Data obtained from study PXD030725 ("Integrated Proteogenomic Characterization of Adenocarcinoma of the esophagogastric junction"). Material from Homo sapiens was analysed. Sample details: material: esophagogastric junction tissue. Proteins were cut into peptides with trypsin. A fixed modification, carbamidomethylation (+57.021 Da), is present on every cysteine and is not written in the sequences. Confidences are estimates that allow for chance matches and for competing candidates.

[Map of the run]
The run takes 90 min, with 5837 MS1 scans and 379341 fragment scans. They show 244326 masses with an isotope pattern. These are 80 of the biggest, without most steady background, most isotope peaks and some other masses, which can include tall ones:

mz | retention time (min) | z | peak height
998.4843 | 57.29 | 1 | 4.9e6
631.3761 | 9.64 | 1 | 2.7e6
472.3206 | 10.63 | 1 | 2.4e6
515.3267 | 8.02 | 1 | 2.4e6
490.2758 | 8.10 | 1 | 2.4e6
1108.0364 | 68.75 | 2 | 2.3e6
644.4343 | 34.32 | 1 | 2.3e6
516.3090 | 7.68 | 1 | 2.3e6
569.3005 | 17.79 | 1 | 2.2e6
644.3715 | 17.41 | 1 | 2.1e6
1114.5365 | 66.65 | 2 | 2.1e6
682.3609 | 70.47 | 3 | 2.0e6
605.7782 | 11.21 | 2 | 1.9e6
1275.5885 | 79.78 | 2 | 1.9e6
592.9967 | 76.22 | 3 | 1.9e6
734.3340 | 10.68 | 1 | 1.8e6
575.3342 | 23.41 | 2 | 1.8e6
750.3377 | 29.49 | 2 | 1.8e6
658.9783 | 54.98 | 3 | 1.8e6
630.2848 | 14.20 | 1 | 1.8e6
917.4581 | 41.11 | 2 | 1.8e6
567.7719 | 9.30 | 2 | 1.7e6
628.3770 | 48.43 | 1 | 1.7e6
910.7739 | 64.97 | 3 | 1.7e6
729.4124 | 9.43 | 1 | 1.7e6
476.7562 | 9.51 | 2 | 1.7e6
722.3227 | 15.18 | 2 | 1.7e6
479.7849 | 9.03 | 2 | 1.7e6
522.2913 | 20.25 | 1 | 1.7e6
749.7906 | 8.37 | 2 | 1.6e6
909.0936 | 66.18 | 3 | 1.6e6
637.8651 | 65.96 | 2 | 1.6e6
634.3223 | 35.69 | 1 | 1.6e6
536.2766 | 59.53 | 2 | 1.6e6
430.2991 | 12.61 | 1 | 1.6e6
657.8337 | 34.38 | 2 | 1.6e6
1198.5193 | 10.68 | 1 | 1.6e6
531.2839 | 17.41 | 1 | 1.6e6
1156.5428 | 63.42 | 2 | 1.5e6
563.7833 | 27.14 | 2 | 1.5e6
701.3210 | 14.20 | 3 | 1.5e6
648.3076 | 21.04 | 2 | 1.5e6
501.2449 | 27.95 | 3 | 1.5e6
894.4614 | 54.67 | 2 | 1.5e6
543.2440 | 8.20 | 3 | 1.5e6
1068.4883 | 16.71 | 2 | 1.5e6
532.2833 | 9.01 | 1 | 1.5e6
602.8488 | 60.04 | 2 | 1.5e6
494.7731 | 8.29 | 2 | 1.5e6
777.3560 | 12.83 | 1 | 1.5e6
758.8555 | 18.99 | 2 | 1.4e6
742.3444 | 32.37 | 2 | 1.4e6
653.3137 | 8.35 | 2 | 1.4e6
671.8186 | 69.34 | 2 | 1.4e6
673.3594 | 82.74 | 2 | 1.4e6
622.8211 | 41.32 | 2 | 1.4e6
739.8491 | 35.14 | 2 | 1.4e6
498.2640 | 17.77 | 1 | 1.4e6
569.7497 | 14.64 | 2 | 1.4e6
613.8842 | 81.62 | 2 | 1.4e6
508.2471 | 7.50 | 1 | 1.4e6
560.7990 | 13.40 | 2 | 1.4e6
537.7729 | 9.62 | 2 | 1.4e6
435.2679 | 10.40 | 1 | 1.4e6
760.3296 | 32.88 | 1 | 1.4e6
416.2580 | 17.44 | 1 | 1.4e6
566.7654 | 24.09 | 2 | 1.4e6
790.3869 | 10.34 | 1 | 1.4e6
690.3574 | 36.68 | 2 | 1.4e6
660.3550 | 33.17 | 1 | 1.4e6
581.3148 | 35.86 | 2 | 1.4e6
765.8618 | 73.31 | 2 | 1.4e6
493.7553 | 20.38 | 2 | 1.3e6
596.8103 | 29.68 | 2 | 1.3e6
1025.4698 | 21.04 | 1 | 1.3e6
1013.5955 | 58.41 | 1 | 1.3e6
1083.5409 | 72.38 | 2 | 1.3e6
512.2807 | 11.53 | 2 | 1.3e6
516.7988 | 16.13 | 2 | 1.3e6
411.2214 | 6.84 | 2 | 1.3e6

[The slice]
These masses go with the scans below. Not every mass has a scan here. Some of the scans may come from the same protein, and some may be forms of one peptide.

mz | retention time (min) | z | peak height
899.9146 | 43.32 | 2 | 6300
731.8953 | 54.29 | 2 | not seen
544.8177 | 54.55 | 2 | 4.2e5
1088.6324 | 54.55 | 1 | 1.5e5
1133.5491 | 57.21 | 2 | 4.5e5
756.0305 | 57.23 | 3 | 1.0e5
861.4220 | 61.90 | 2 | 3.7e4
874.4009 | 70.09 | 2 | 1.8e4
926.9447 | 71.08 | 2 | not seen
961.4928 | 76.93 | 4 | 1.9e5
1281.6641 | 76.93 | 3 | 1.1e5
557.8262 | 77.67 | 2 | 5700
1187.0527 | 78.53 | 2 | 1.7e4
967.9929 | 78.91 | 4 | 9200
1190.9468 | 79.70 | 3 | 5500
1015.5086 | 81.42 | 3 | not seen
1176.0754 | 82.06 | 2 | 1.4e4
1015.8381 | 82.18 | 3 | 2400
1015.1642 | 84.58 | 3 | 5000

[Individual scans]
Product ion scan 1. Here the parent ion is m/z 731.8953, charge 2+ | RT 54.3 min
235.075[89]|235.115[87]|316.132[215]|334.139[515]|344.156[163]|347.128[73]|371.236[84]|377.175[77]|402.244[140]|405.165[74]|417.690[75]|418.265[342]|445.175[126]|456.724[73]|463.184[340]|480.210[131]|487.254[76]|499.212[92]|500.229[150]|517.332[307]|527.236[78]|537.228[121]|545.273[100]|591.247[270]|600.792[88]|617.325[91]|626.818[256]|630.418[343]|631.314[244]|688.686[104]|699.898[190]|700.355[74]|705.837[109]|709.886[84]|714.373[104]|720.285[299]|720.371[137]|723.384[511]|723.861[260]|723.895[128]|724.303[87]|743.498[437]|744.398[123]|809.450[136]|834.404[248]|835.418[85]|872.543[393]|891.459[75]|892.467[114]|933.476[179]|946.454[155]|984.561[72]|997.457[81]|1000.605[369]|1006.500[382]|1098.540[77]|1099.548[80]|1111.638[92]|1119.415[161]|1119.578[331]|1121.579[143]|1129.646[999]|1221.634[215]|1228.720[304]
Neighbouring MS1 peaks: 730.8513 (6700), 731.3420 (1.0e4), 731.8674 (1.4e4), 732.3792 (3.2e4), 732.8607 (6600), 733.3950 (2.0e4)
Peak labels:
418.265 → y4
517.332 → y5 +V
630.418 → y6 +L
743.498 → y7 +I
872.543 → y8 +E
1000.605 → y9 +Q
1129.646 → y10 +E
1228.720 → y11 +V
235.075 → b2 +M[Oxidation]S
334.139 → b3 +V
463.184 → b4 +E
591.247 → b5 +Q
720.285 → b6 +E
946.454 → b8 +IL
1111.638 → y10-H2O
316.132 → b3-H2O
445.175 → b4-H2O
699.898 → precursor-CH4SO++
723.384 → precursor-NH3++
Candidate peptides: {"M[Oxidation]SVEQEILVTGIK": 0.99}
Protein: ATP synthase F(1) complex subunit beta, mitochondrial (ATP5F1B, P06576)

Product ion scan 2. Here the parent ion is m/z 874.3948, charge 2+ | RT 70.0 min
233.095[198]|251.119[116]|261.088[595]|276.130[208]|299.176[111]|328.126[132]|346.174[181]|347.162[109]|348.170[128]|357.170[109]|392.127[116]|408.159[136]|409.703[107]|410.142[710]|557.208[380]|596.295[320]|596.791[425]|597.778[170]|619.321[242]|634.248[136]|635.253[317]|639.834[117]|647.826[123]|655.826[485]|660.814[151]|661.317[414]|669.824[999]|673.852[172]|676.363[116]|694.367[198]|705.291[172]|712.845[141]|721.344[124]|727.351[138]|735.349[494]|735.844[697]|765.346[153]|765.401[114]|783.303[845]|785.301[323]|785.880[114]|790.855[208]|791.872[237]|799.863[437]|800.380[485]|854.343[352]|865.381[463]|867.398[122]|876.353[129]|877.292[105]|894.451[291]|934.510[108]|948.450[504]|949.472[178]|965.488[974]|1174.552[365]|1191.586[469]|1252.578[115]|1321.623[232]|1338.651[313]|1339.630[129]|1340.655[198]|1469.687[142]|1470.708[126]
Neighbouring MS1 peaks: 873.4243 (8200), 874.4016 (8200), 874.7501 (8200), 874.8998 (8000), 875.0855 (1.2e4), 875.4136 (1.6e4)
Peak labels:
410.142 → y3 +MEM
557.208 → y4 +F
783.303 → y6 +PE
854.343 → y7 +A
276.130 → b2 +QF
694.367 → b6
765.401 → b7 +A
894.451 → b8 +E
965.488 → b9 +A
1191.586 → b11 +PE
596.295 → b11++
1338.651 → b12 +F
669.824 → b12++
1469.687 → b13 +M
735.349 → b13++
799.863 → b14++ +E
261.088 → y2-H2O
392.127 → y3-H2O
676.363 → b6-H2O
948.450 → b9-NH3
1174.552 → b11-NH3
1321.623 → b12-NH3
660.814 → b12-H2O++
661.317 → b12-NH3++
790.855 → b14-H2O++
865.381 → precursor-H2O++
408.159 → internal-EFM
619.321 → internal-PIHAEA
596.791 → b11++ M+1
735.844 → b13++ M+1
Candidate peptides: {"QFAPIHAEAPEFMEM": 0.99}
Protein: ATP synthase F(1) complex subunit beta, mitochondrial (ATP5F1B, P06576)

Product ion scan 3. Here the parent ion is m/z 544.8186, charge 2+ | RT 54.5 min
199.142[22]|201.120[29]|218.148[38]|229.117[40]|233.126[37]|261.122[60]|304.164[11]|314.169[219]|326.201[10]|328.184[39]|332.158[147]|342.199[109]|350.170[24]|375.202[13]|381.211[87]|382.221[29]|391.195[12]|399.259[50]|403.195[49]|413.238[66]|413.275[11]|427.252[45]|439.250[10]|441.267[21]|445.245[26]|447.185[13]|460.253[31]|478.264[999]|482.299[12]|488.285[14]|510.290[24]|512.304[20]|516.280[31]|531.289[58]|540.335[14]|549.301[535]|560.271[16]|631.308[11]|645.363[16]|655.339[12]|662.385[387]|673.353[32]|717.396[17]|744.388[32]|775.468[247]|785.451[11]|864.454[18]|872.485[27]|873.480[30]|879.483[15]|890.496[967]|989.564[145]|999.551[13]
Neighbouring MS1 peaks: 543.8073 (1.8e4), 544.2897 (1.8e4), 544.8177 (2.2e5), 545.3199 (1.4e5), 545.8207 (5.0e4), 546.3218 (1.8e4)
Peak labels:
218.148 → y2 +AK
381.211 → y3 +Y
478.264 → y4 +P
549.301 → y5 +A
662.385 → y6 +L
775.468 → y7 +L
890.496 → y8 +D
989.564 → y9 +V
199.142 → b2 +VV
314.169 → b3 +D
427.252 → b4 +L
540.335 → b5 +L
201.120 → y2-NH3
460.253 → y4-H2O
645.363 → y6-NH3
872.485 → y8-H2O
399.259 → a4
229.117 → internal-DL
233.126 → internal-PY-CO
261.122 → internal-PY
328.184 → internal-VDL
332.158 → internal-APY
342.199 → internal-DLL
403.195 → internal-APYA
413.238 → internal-DLLA
441.267 → internal-VDLL
445.245 → internal-LAPY
Candidate peptides: {"VVDLLAPYAK": 0.99}
Protein: ATP synthase F(1) complex subunit beta, mitochondrial (ATP5F1B, P06576)

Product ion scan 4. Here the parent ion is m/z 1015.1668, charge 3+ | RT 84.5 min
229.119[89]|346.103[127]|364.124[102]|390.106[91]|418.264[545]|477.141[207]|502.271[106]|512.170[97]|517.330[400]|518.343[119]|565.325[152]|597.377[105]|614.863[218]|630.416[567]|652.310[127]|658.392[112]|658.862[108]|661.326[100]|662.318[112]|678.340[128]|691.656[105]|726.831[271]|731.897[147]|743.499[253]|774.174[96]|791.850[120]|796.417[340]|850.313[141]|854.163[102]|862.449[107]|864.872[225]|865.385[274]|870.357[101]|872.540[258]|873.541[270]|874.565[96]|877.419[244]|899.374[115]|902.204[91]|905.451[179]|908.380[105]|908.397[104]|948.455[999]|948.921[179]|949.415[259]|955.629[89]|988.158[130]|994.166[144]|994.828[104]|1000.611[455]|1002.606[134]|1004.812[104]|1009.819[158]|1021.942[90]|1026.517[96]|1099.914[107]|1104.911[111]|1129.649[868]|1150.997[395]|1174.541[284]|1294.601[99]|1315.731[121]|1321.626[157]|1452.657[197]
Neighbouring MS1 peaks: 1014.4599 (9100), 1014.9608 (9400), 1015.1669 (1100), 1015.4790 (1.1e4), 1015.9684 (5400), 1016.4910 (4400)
Against scan 1, this peptide measures about 1580.70 Da heavier. The peaks in common include that scan's y4, y5, y6, y7, y8, y9 and y10.
Peak labels:
418.264 → y4
517.330 → y5 +V
630.416 → y6 +L
743.499 → y7 +I
872.540 → y8 +E
1000.611 → y9 +Q
1129.649 → y10 +E
565.325 → y10++
614.863 → y11++ +V
1315.731 → y12 +S
731.897 → y13++ +M[Oxidation]
796.417 → y14++ +E
905.451 → y24+++
877.419 → b8
948.455 → b9 +A
1174.541 → b11 +PE
1321.626 → b12 +F
661.326 → b12++
1452.657 → b13 +M
726.831 → b13++
864.872 → b15++ +EM[Oxidation]
908.397 → b16++ +S
1150.997 → b20++
652.310 → b12-H2O++
899.374 → b16-H2O++
948.921 → b17-H2O++
949.415 → b17-NH3++
229.119 → internal-VE
873.541 → y8 M+1
Candidate peptides: {"[Gln->pyro-Glu]-QFAPIHAEAPEFMEM[Oxidation]SVEQEILVTGIK": 0.98}
Protein: ATP synthase F(1) complex subunit beta, mitochondrial (ATP5F1B, P06576)

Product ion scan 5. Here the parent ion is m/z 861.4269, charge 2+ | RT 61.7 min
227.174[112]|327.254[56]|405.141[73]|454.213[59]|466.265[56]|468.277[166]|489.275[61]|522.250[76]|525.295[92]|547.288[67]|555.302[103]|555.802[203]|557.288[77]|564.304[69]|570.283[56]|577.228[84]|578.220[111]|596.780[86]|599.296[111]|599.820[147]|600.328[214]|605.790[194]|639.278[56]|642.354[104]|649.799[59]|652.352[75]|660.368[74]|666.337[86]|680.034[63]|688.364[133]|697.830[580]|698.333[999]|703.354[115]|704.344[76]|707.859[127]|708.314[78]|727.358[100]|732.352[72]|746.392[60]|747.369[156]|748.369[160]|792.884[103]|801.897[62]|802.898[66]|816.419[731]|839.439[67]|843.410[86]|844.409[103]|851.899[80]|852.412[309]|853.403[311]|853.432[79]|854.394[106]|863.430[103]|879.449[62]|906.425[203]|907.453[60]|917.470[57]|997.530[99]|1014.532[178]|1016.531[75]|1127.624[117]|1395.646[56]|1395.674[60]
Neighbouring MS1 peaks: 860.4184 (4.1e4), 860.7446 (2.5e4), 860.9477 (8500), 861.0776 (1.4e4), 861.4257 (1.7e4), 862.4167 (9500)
Peak labels:
708.314 → y7
906.425 → y9 +PT
468.277 → b5
525.295 → b6 +G
688.364 → b7 +Y
816.419 → b8 +Q
1014.532 → b10 +PT
1127.624 → b11 +L
405.141 → y4-H2O
577.228 → y6-H2O
660.368 → a7
852.412 → precursor-H2O++
599.296 → internal-PTLATD
Candidate peptides: {"IPSAVGYQPTLATDMGT": 0.85}
Protein: ATP synthase F(1) complex subunit beta, mitochondrial (ATP5F1B, P06576)

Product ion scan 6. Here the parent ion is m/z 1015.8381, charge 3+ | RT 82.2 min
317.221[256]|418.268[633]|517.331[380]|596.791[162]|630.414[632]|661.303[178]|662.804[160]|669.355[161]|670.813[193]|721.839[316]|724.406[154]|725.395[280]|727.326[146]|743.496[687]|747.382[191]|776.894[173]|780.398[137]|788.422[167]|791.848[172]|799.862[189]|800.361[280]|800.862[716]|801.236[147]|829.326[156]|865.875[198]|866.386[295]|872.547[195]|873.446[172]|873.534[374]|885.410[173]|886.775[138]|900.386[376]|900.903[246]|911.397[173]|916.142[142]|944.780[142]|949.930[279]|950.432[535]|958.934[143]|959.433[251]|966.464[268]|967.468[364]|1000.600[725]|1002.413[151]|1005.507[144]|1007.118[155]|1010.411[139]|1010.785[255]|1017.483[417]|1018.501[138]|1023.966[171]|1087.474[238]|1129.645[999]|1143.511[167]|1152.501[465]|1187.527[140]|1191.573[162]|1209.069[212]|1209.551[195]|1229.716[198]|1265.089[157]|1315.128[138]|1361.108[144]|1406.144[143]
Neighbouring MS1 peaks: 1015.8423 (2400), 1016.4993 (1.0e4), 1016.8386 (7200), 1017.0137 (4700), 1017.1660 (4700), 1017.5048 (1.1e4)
Peak labels:
317.221 → y3 +GIK
418.268 → y4 +T
517.331 → y5 +V
630.414 → y6 +L
743.496 → y7 +I
872.547 → y8 +E
1000.600 → y9 +Q
1129.645 → y10 +E
788.422 → y14++
966.464 → b9
596.791 → b11++ +PE
800.361 → b14++ +FME
865.875 → b15++ +M
958.934 → b17++ +SV
1087.474 → b19++ +EQ
1265.089 → b22++ +EIL
661.303 → b12-H2O++
727.326 → b13-NH3++
791.848 → b14-NH3++
900.386 → b16-H2O++
949.930 → b17-H2O++
950.432 → b17-NH3++
1143.511 → b20-NH3++
959.433 → b17++ M+1
Candidate peptides: {"Q[Deamidated]FAPIHAEAPEFMEMSVEQEILVTGIK": 0.30, "QFAPIHAEAPEFMEMSVEQEILVTGIK as its M+1 isotope": 0.10}
Either deamidation, or the instrument picked a heavier isotope.
Protein: ATP synthase F(1) complex subunit beta, mitochondrial (ATP5F1B, P06576), if the peptide is right

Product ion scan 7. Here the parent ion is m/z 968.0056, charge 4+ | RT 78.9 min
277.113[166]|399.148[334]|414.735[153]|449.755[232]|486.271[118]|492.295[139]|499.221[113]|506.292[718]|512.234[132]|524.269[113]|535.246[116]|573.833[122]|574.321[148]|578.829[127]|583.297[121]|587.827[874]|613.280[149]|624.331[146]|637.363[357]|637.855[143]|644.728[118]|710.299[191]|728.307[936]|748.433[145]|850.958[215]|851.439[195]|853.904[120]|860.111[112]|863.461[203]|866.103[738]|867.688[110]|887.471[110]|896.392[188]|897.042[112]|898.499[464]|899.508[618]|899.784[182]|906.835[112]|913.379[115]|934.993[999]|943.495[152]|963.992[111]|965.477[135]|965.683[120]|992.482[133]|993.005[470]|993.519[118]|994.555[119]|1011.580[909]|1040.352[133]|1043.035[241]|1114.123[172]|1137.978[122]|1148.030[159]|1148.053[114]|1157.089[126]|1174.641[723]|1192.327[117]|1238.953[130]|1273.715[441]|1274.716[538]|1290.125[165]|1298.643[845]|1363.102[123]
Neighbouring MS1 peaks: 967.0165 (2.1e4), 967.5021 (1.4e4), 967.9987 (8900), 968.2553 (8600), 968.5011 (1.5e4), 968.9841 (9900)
Peak labels: none made
Candidate peptides: not identified

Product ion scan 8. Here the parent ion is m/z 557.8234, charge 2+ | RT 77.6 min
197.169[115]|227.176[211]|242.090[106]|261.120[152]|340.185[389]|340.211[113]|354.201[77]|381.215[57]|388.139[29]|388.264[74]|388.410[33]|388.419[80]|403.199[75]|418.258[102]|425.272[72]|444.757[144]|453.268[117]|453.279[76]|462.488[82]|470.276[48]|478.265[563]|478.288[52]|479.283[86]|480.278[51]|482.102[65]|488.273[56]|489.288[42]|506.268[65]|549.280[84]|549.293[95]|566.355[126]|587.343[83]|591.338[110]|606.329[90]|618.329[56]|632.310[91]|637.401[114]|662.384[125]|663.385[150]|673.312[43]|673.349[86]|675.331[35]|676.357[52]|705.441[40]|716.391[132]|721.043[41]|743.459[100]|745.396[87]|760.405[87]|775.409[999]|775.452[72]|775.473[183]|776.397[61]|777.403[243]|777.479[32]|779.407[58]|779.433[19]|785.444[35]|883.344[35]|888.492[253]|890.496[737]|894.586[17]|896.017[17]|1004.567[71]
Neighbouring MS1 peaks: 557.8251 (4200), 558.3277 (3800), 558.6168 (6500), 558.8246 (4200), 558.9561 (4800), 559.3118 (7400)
Against scan 3, the neutral mass is about 26.01 Da heavier. The peaks in common include scan 3's y3, y4, y5, y6, y7 and y8. Moved by the same mass: that scan's b3 to 340.185, b4 to 453.268, b5 to 566.355.
Peak labels:
381.215 → y3 +YAK
478.265 → y4 +P
549.293 → y5 +A
662.384 → y6 +L
775.473 → y7 +L
890.496 → y8 +D
340.185 → b3 +[Delta:H(2)C(2)]-VVD
453.268 → b4 +L
566.355 → b5 +L
637.401 → b6 +A
425.272 → a4
403.199 → internal-APYA
Candidate peptides: {"[Delta:H(2)C(2)]-VVDLLAPYAK": 0.90}
Protein: ATP synthase F(1) complex subunit beta, mitochondrial (ATP5F1B, P06576)

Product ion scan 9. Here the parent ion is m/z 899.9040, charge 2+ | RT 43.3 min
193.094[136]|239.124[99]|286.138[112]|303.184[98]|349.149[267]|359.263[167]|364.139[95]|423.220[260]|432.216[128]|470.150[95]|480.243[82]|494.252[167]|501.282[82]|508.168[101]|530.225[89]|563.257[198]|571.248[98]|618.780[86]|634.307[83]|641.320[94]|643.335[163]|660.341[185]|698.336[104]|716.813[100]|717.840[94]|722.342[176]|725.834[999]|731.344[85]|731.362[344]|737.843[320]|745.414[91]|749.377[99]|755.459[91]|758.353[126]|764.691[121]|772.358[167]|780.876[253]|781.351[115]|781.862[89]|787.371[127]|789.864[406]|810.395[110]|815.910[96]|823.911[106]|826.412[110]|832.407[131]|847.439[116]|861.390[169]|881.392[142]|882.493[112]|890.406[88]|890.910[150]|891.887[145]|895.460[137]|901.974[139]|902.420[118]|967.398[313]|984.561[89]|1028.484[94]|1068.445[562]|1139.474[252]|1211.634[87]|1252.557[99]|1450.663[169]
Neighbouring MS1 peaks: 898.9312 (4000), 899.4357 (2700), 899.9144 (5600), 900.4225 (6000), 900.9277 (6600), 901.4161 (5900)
Peak labels:
432.216 → y3 +QER
563.257 → y4 +M
967.398 → y8
1068.445 → y9 +T
1139.474 → y10 +A
1252.557 → y11 +L
1450.663 → y13 +PT
725.834 → y13++
789.864 → y14++ +Q
349.149 → b3 +GYQ
660.341 → b6 +PTL
731.362 → b7 +A
832.407 → b8 +T
781.351 → y14-NH3++
530.225 → b5-NH3
193.094 → a2
890.910 → precursor-H2O++
Candidate peptides: {"GYQPTLATDMGTMQER": 0.99}
Protein: ATP synthase F(1) complex subunit beta, mitochondrial (ATP5F1B, P06576)

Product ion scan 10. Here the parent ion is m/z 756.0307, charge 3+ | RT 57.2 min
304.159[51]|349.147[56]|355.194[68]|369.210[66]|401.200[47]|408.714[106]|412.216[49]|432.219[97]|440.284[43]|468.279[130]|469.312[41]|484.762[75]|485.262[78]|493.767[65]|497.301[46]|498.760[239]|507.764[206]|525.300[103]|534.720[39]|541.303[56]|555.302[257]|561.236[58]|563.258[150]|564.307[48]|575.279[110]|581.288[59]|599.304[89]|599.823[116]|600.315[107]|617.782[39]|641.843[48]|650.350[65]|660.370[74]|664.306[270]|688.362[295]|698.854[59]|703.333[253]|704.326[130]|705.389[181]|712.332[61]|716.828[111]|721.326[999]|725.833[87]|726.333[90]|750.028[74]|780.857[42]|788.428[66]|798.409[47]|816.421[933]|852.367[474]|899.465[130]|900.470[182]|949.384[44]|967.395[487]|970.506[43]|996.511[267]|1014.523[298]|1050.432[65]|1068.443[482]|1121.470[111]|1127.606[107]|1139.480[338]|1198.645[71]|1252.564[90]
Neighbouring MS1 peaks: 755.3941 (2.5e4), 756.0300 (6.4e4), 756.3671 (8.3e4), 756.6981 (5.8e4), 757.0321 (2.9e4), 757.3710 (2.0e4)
Compared with scan 9, this peptide measures about 467.28 Da heavier. Shared peaks include that scan's y3, y4, y8, y9, y10, y11 and y13++. Shifted by that mass: that scan's b3 to 816.421 (b8 here), b6 to 1127.606 (b11 here), b7 to 1198.645 (b12 here).
Peak labels:
304.159 → y2 +ER
432.219 → y3 +Q
563.258 → y4 +M
664.306 → y5 +T
721.326 → y6 +G
852.367 → y7 +M
967.395 → y8 +D
1068.443 → y9 +T
534.720 → y9++
1139.480 → y10 +A
1252.564 → y11 +L
725.833 → y13++ +PT
369.210 → b4
468.279 → b5 +V
525.300 → b6 +G
688.362 → b7 +Y
816.421 → b8 +Q
1014.523 → b10 +PT
1127.606 → b11 +L
1198.645 → b12 +A
949.384 → y8-H2O
1050.432 → y9-H2O
1121.470 → y10-H2O
561.236 → y10-H2O++
617.782 → y11-H2O++
716.828 → y13-H2O++
780.857 → y14-H2O++
798.409 → b8-H2O
996.511 → b10-H2O
440.284 → a5
660.370 → a7
788.428 → a8
750.028 → precursor-H2O+++
349.147 → internal-GYQ
355.194 → internal-PSAV
401.200 → internal-LATD
412.216 → internal-PSAVG
575.279 → internal-PSAVGY
599.304 → internal-PTLATD
726.333 → y13++ M+1
Candidate peptides: {"IPSAVGYQPTLATDMGTMQER": 0.98}
Protein: ATP synthase F(1) complex subunit beta, mitochondrial (ATP5F1B, P06576)

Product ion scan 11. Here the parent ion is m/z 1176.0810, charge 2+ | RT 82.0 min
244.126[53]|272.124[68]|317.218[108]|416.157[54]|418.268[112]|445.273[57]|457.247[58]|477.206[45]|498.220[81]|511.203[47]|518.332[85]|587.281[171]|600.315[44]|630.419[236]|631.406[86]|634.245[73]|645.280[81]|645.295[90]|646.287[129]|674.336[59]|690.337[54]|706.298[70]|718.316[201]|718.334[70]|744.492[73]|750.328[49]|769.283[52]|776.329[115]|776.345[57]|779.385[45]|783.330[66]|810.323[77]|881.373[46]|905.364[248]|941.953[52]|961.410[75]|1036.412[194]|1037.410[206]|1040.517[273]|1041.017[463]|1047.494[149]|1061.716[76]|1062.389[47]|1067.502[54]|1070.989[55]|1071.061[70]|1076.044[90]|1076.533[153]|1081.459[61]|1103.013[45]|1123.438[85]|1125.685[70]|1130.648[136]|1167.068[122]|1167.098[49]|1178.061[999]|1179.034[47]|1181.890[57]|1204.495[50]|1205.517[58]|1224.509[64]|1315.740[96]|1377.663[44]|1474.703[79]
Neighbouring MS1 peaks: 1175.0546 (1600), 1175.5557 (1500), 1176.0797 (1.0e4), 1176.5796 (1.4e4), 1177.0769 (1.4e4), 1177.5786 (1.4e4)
Compared with scan 1, the neutral mass is about 888.37 Da heavier. The peaks in common include that scan's y4 and y6. Shifted by that mass: that scan's b2 to 1123.438 (b10 here).
Peak labels:
317.218 → y3 +GIK
418.268 → y4 +T
630.419 → y6 +LV
1315.740 → y12
1040.517 → y18++
1076.044 → y19++ +A
272.124 → b3 +AEA
498.220 → b5 +PE
645.295 → b6 +F
776.329 → b7 +M
905.364 → b8 +E
1036.412 → b9 +M
1123.438 → b10 +S
1204.495 → b11-H2O
244.126 → a3
1167.068 → precursor-H2O++
1037.410 → b9 M+1
1041.017 → y18++ M+1
Candidate peptides: {"AEAPEFMEMSVEQEILVTGIK": 0.99}
Protein: ATP synthase F(1) complex subunit beta, mitochondrial (ATP5F1B, P06576)

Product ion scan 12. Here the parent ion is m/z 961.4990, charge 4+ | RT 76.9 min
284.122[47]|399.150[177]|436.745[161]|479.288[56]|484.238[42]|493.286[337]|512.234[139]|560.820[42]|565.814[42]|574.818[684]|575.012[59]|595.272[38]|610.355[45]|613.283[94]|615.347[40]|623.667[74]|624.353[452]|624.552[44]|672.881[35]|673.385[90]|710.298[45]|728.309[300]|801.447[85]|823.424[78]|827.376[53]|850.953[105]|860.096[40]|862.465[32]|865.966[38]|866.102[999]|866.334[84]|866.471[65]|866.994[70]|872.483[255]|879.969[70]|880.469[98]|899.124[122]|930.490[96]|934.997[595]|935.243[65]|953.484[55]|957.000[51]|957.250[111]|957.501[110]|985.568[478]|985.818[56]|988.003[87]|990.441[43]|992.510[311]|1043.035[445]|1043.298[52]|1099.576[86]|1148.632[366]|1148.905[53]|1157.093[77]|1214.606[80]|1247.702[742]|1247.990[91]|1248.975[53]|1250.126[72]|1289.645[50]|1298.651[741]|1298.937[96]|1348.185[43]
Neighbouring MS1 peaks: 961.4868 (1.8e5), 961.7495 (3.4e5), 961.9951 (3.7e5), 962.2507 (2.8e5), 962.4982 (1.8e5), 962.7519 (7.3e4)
Peak labels:
862.465 → y8
850.953 → y16++
934.997 → y18++ +PA
623.667 → y18+++
992.510 → y19++ +D
1043.035 → y20++ +T
1099.576 → y21++ +L
1157.093 → y22++ +D
1214.606 → y23++ +D
1250.126 → y24++ +A
1298.651 → y25++ +P
866.102 → y25+++
1348.185 → y26++ +V
899.124 → y26+++
953.484 → y27+++ +Y
673.385 → b7
801.447 → b8 +Q
872.483 → b9 +A
436.745 → b9++
985.568 → b10 +I
493.286 → b10++
1148.632 → b11 +Y
574.818 → b11++
1247.702 → b12 +V
624.353 → b12++
672.881 → b13++ +P
823.424 → b16++ +ADD
879.969 → b17++ +L
930.490 → b18++ +T
988.003 → b19++ +D
1289.645 → y25-H2O++
565.814 → b11-H2O++
615.347 → b12-H2O++
957.000 → precursor-H2O++++
957.250 → precursor-NH3++++
284.122 → internal-PAD
399.150 → internal-PADD
512.234 → internal-PADDL
613.283 → internal-PADDLT
880.469 → b17++ M+1
957.501 → precursor-NH3++++ M+1
Candidate peptides: {"KGSITSVQAIYVPADDLTDPAPATTFAHLDATTVLSR": 0.90}
Protein: ATP synthase F(1) complex subunit beta, mitochondrial (ATP5F1B, P06576)

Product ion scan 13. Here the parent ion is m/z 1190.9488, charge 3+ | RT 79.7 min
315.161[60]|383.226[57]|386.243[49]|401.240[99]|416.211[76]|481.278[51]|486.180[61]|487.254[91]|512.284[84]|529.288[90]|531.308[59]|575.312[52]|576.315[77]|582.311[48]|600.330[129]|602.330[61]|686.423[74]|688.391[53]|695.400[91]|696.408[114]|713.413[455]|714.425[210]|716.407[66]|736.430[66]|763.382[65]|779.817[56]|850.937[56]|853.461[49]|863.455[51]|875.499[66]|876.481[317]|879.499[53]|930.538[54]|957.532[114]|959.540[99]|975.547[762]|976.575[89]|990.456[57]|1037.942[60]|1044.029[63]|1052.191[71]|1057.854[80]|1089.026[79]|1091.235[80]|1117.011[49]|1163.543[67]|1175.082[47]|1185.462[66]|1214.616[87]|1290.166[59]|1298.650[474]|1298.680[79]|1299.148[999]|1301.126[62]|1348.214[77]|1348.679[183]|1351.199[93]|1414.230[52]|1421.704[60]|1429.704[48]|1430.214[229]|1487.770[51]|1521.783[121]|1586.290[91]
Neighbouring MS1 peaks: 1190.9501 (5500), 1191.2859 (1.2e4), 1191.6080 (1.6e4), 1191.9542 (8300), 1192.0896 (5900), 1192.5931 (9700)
Against scan 12, this peptide measures about 272.14 Da lighter. The peaks in common include scan 12's y16++ and y23++. Shifted by that mass: scan 12's b7 to 401.240 (b4 here), b9 to 600.330 (b6 here), b10 to 713.413 (b7 here), b11 to 876.481 (b8 here), b12 to 975.547 (b9 here).
Peak labels:
850.937 → y16++
1214.616 → y23++
1429.704 → y27++
1521.783 → y29++ +AI
401.240 → b4
529.288 → b5 +Q
600.330 → b6 +A
713.413 → b7 +I
876.481 → b8 +Y
975.547 → b9 +V
1298.650 → b25++
383.226 → b4-H2O
695.400 → b7-H2O
957.532 → b9-H2O
416.211 → internal-TSVQ
1299.148 → b25++ M+1
Candidate peptides: {"ITSVQAIYVPADDLTDPAPATTFAHLDATTVLSR": 0.90}
Protein: ATP synthase F(1) complex subunit beta, mitochondrial (ATP5F1B, P06576)

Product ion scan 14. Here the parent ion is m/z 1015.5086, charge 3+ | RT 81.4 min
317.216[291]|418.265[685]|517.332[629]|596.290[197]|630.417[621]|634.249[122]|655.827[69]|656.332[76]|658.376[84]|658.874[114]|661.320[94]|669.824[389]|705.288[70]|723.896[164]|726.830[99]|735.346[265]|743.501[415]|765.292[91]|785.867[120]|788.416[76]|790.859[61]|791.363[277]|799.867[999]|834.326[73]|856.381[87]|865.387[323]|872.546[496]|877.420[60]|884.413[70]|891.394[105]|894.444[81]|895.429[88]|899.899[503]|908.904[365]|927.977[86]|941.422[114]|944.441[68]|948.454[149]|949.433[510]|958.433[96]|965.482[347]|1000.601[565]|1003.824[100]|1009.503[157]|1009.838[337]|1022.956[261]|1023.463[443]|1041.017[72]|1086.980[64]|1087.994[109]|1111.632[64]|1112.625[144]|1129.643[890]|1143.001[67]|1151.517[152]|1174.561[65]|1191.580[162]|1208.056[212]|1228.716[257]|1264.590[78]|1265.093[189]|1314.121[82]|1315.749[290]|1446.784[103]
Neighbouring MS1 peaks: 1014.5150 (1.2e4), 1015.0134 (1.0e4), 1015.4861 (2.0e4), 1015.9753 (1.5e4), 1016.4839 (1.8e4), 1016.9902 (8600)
Against scan 11, this peptide measures about 693.36 Da heavier. Recurring here: that scan's y3, y4, y6 and y12. Moved by the same mass: scan 11's b3 to 965.482 (b9 here), b5 to 1191.580 (b11 here).
Peak labels:
317.216 → y3 +GIK
418.265 → y4 +T
517.332 → y5 +V
630.417 → y6 +L
743.501 → y7 +I
872.546 → y8 +E
1000.601 → y9 +Q
1129.643 → y10 +E
1228.716 → y11 +V
1315.749 → y12 +S
658.376 → y12++
1446.784 → y13 +M
723.896 → y13++
788.416 → y14++ +E
894.444 → b8
965.482 → b9 +A
1191.580 → b11 +PE
596.290 → b11++
669.824 → b12++ +F
735.346 → b13++ +M
799.867 → b14++ +E
865.387 → b15++ +M
908.904 → b16++ +S
958.433 → b17++ +V
1022.956 → b18++ +E
1086.980 → b19++ +Q
1151.517 → b20++ +E
1208.056 → b21++ +I
1264.590 → b22++ +L
1314.121 → b23++ +V
1111.632 → y10-H2O
1112.625 → y10-NH3
877.420 → b8-NH3
948.454 → b9-NH3
1174.561 → b11-NH3
661.320 → b12-NH3++
726.830 → b13-NH3++
790.859 → b14-H2O++
856.381 → b15-H2O++
899.899 → b16-H2O++
949.433 → b17-H2O++
1143.001 → b20-NH3++
1009.503 → precursor-H2O+++
1009.838 → precursor-NH3+++
634.249 → internal-PEFME
765.292 → internal-PEFMEM
658.874 → y12++ M+1
1023.463 → b18++ M+1
1265.093 → b22++ M+1
Candidate peptides: {"QFAPIHAEAPEFMEMSVEQEILVTGIK": 0.99}
Protein: ATP synthase F(1) complex subunit beta, mitochondrial (ATP5F1B, P06576)

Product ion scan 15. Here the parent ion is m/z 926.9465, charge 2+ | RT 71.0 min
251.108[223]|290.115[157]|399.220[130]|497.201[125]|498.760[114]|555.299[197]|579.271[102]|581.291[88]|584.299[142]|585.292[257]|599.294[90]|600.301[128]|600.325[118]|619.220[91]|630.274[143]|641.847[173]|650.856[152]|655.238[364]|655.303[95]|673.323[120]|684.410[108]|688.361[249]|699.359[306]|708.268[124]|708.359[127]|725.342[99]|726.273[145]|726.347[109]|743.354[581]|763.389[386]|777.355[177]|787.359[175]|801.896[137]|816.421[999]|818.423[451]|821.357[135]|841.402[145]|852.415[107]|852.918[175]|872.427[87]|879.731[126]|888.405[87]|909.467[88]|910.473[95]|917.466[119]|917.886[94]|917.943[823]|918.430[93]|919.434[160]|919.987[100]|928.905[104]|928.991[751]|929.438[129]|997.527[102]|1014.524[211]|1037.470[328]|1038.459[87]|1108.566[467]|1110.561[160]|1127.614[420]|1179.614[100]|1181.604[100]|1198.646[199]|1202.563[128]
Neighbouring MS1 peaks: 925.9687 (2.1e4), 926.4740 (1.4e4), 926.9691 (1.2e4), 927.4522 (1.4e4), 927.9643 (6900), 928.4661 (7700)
Compared with scan 5, this peptide measures about 131.04 Da heavier. The peaks in common include scan 5's b7, b8, b10 and b11. Moved by the same mass: that scan's y9 to 1037.470 (y10 here).
Peak labels:
251.108 → y2 +TM
655.238 → y6
726.273 → y7 +A
1037.470 → y10 +PTL
688.361 → b7
816.421 → b8 +Q
1014.524 → b10 +PT
1127.614 → b11 +L
1198.646 → b12 +A
290.115 → y3-H2O
708.268 → y7-H2O
821.357 → y8-H2O
1181.604 → b12-NH3
917.943 → precursor-H2O++
918.430 → precursor-NH3++
Candidate peptides: {"IPSAVGYQPTLATDMGTM": 0.85}
Protein: ATP synthase F(1) complex subunit beta, mitochondrial (ATP5F1B, P06576)

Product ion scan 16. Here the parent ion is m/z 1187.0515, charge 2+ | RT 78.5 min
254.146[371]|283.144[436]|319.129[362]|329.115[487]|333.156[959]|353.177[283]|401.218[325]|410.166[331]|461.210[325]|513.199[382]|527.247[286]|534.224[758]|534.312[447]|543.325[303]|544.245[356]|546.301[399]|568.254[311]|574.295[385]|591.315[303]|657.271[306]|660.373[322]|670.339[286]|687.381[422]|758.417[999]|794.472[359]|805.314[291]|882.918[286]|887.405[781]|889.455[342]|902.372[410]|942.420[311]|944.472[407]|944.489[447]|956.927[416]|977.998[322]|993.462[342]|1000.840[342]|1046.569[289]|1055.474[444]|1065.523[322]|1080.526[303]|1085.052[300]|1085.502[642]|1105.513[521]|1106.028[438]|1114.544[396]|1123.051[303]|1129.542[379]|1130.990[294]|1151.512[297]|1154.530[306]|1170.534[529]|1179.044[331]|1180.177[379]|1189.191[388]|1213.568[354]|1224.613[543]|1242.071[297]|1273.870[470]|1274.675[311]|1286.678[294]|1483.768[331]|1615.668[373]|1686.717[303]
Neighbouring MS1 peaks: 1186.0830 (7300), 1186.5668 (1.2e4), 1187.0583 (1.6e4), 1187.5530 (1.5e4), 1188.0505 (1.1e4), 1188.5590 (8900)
Peak labels:
329.115 → y2 +YM[Oxidation]
1151.512 → y9
1615.668 → y13
1686.717 → y14 +A
956.927 → y16++ +IL
333.156 → b3 +GFQ
461.210 → b4 +Q
574.295 → b5 +I
687.381 → b6 +L
758.417 → b7 +A
944.489 → b9 +GE
546.301 → a5
Candidate peptides: {"GFQQILAGEYDHLPEQAFYM[Oxidation]": 0.80}
Protein: ATP synthase F(1) complex subunit beta, mitochondrial (ATP5F1B, P06576), if the peptide is right

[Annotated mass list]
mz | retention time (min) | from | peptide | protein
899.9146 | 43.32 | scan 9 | GYQPTLATDMGTMQER | ATP5F1B
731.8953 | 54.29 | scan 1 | M[Oxidation]SVEQEILVTGIK | ATP5F1B
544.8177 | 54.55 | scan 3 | VVDLLAPYAK | ATP5F1B
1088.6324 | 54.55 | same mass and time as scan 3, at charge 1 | VVDLLAPYAK | ATP5F1B
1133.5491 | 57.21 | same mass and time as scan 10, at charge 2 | IPSAVGYQPTLATDMGTMQER | ATP5F1B
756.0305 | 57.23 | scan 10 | IPSAVGYQPTLATDMGTMQER | ATP5F1B
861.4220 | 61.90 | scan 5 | IPSAVGYQPTLATDMGT | ATP5F1B
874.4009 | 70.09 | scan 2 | QFAPIHAEAPEFMEM | ATP5F1B
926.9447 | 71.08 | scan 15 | IPSAVGYQPTLATDMGTM | ATP5F1B
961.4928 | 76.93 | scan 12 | KGSITSVQAIYVPADDLTDPAPATTFAHLDATTVLSR | ATP5F1B
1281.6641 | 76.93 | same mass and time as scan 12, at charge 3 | KGSITSVQAIYVPADDLTDPAPATTFAHLDATTVLSR | ATP5F1B
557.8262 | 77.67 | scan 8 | [Delta:H(2)C(2)]-VVDLLAPYAK | ATP5F1B
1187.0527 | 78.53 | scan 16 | GFQQILAGEYDHLPEQAFYM[Oxidation] (uncertain) | ATP5F1B, if the peptide is right
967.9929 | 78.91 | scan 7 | not assigned | -
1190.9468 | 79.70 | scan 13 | ITSVQAIYVPADDLTDPAPATTFAHLDATTVLSR | ATP5F1B
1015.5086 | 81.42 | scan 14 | QFAPIHAEAPEFMEMSVEQEILVTGIK | ATP5F1B
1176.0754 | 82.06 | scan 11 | AEAPEFMEMSVEQEILVTGIK | ATP5F1B
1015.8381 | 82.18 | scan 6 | Q[Deamidated]FAPIHAEAPEFMEMSVEQEILVTGIK (only a guess) | ATP5F1B, if the peptide is right
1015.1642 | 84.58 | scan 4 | [Gln->pyro-Glu]-QFAPIHAEAPEFMEM[Oxidation]SVEQEILVTGIK | ATP5F1B

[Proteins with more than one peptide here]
- Scans 1, 2, 3, 4, 5, 8, 9, 10, 11, 12, 13, 14 and 15: 11 peptides of ATP synthase F(1) complex subunit beta, mitochondrial (ATP5F1B, P06576). These scans cover residues 162-198, 325-345 and 351-387 of its 529 residues. Scans 6 and 16 may belong here too.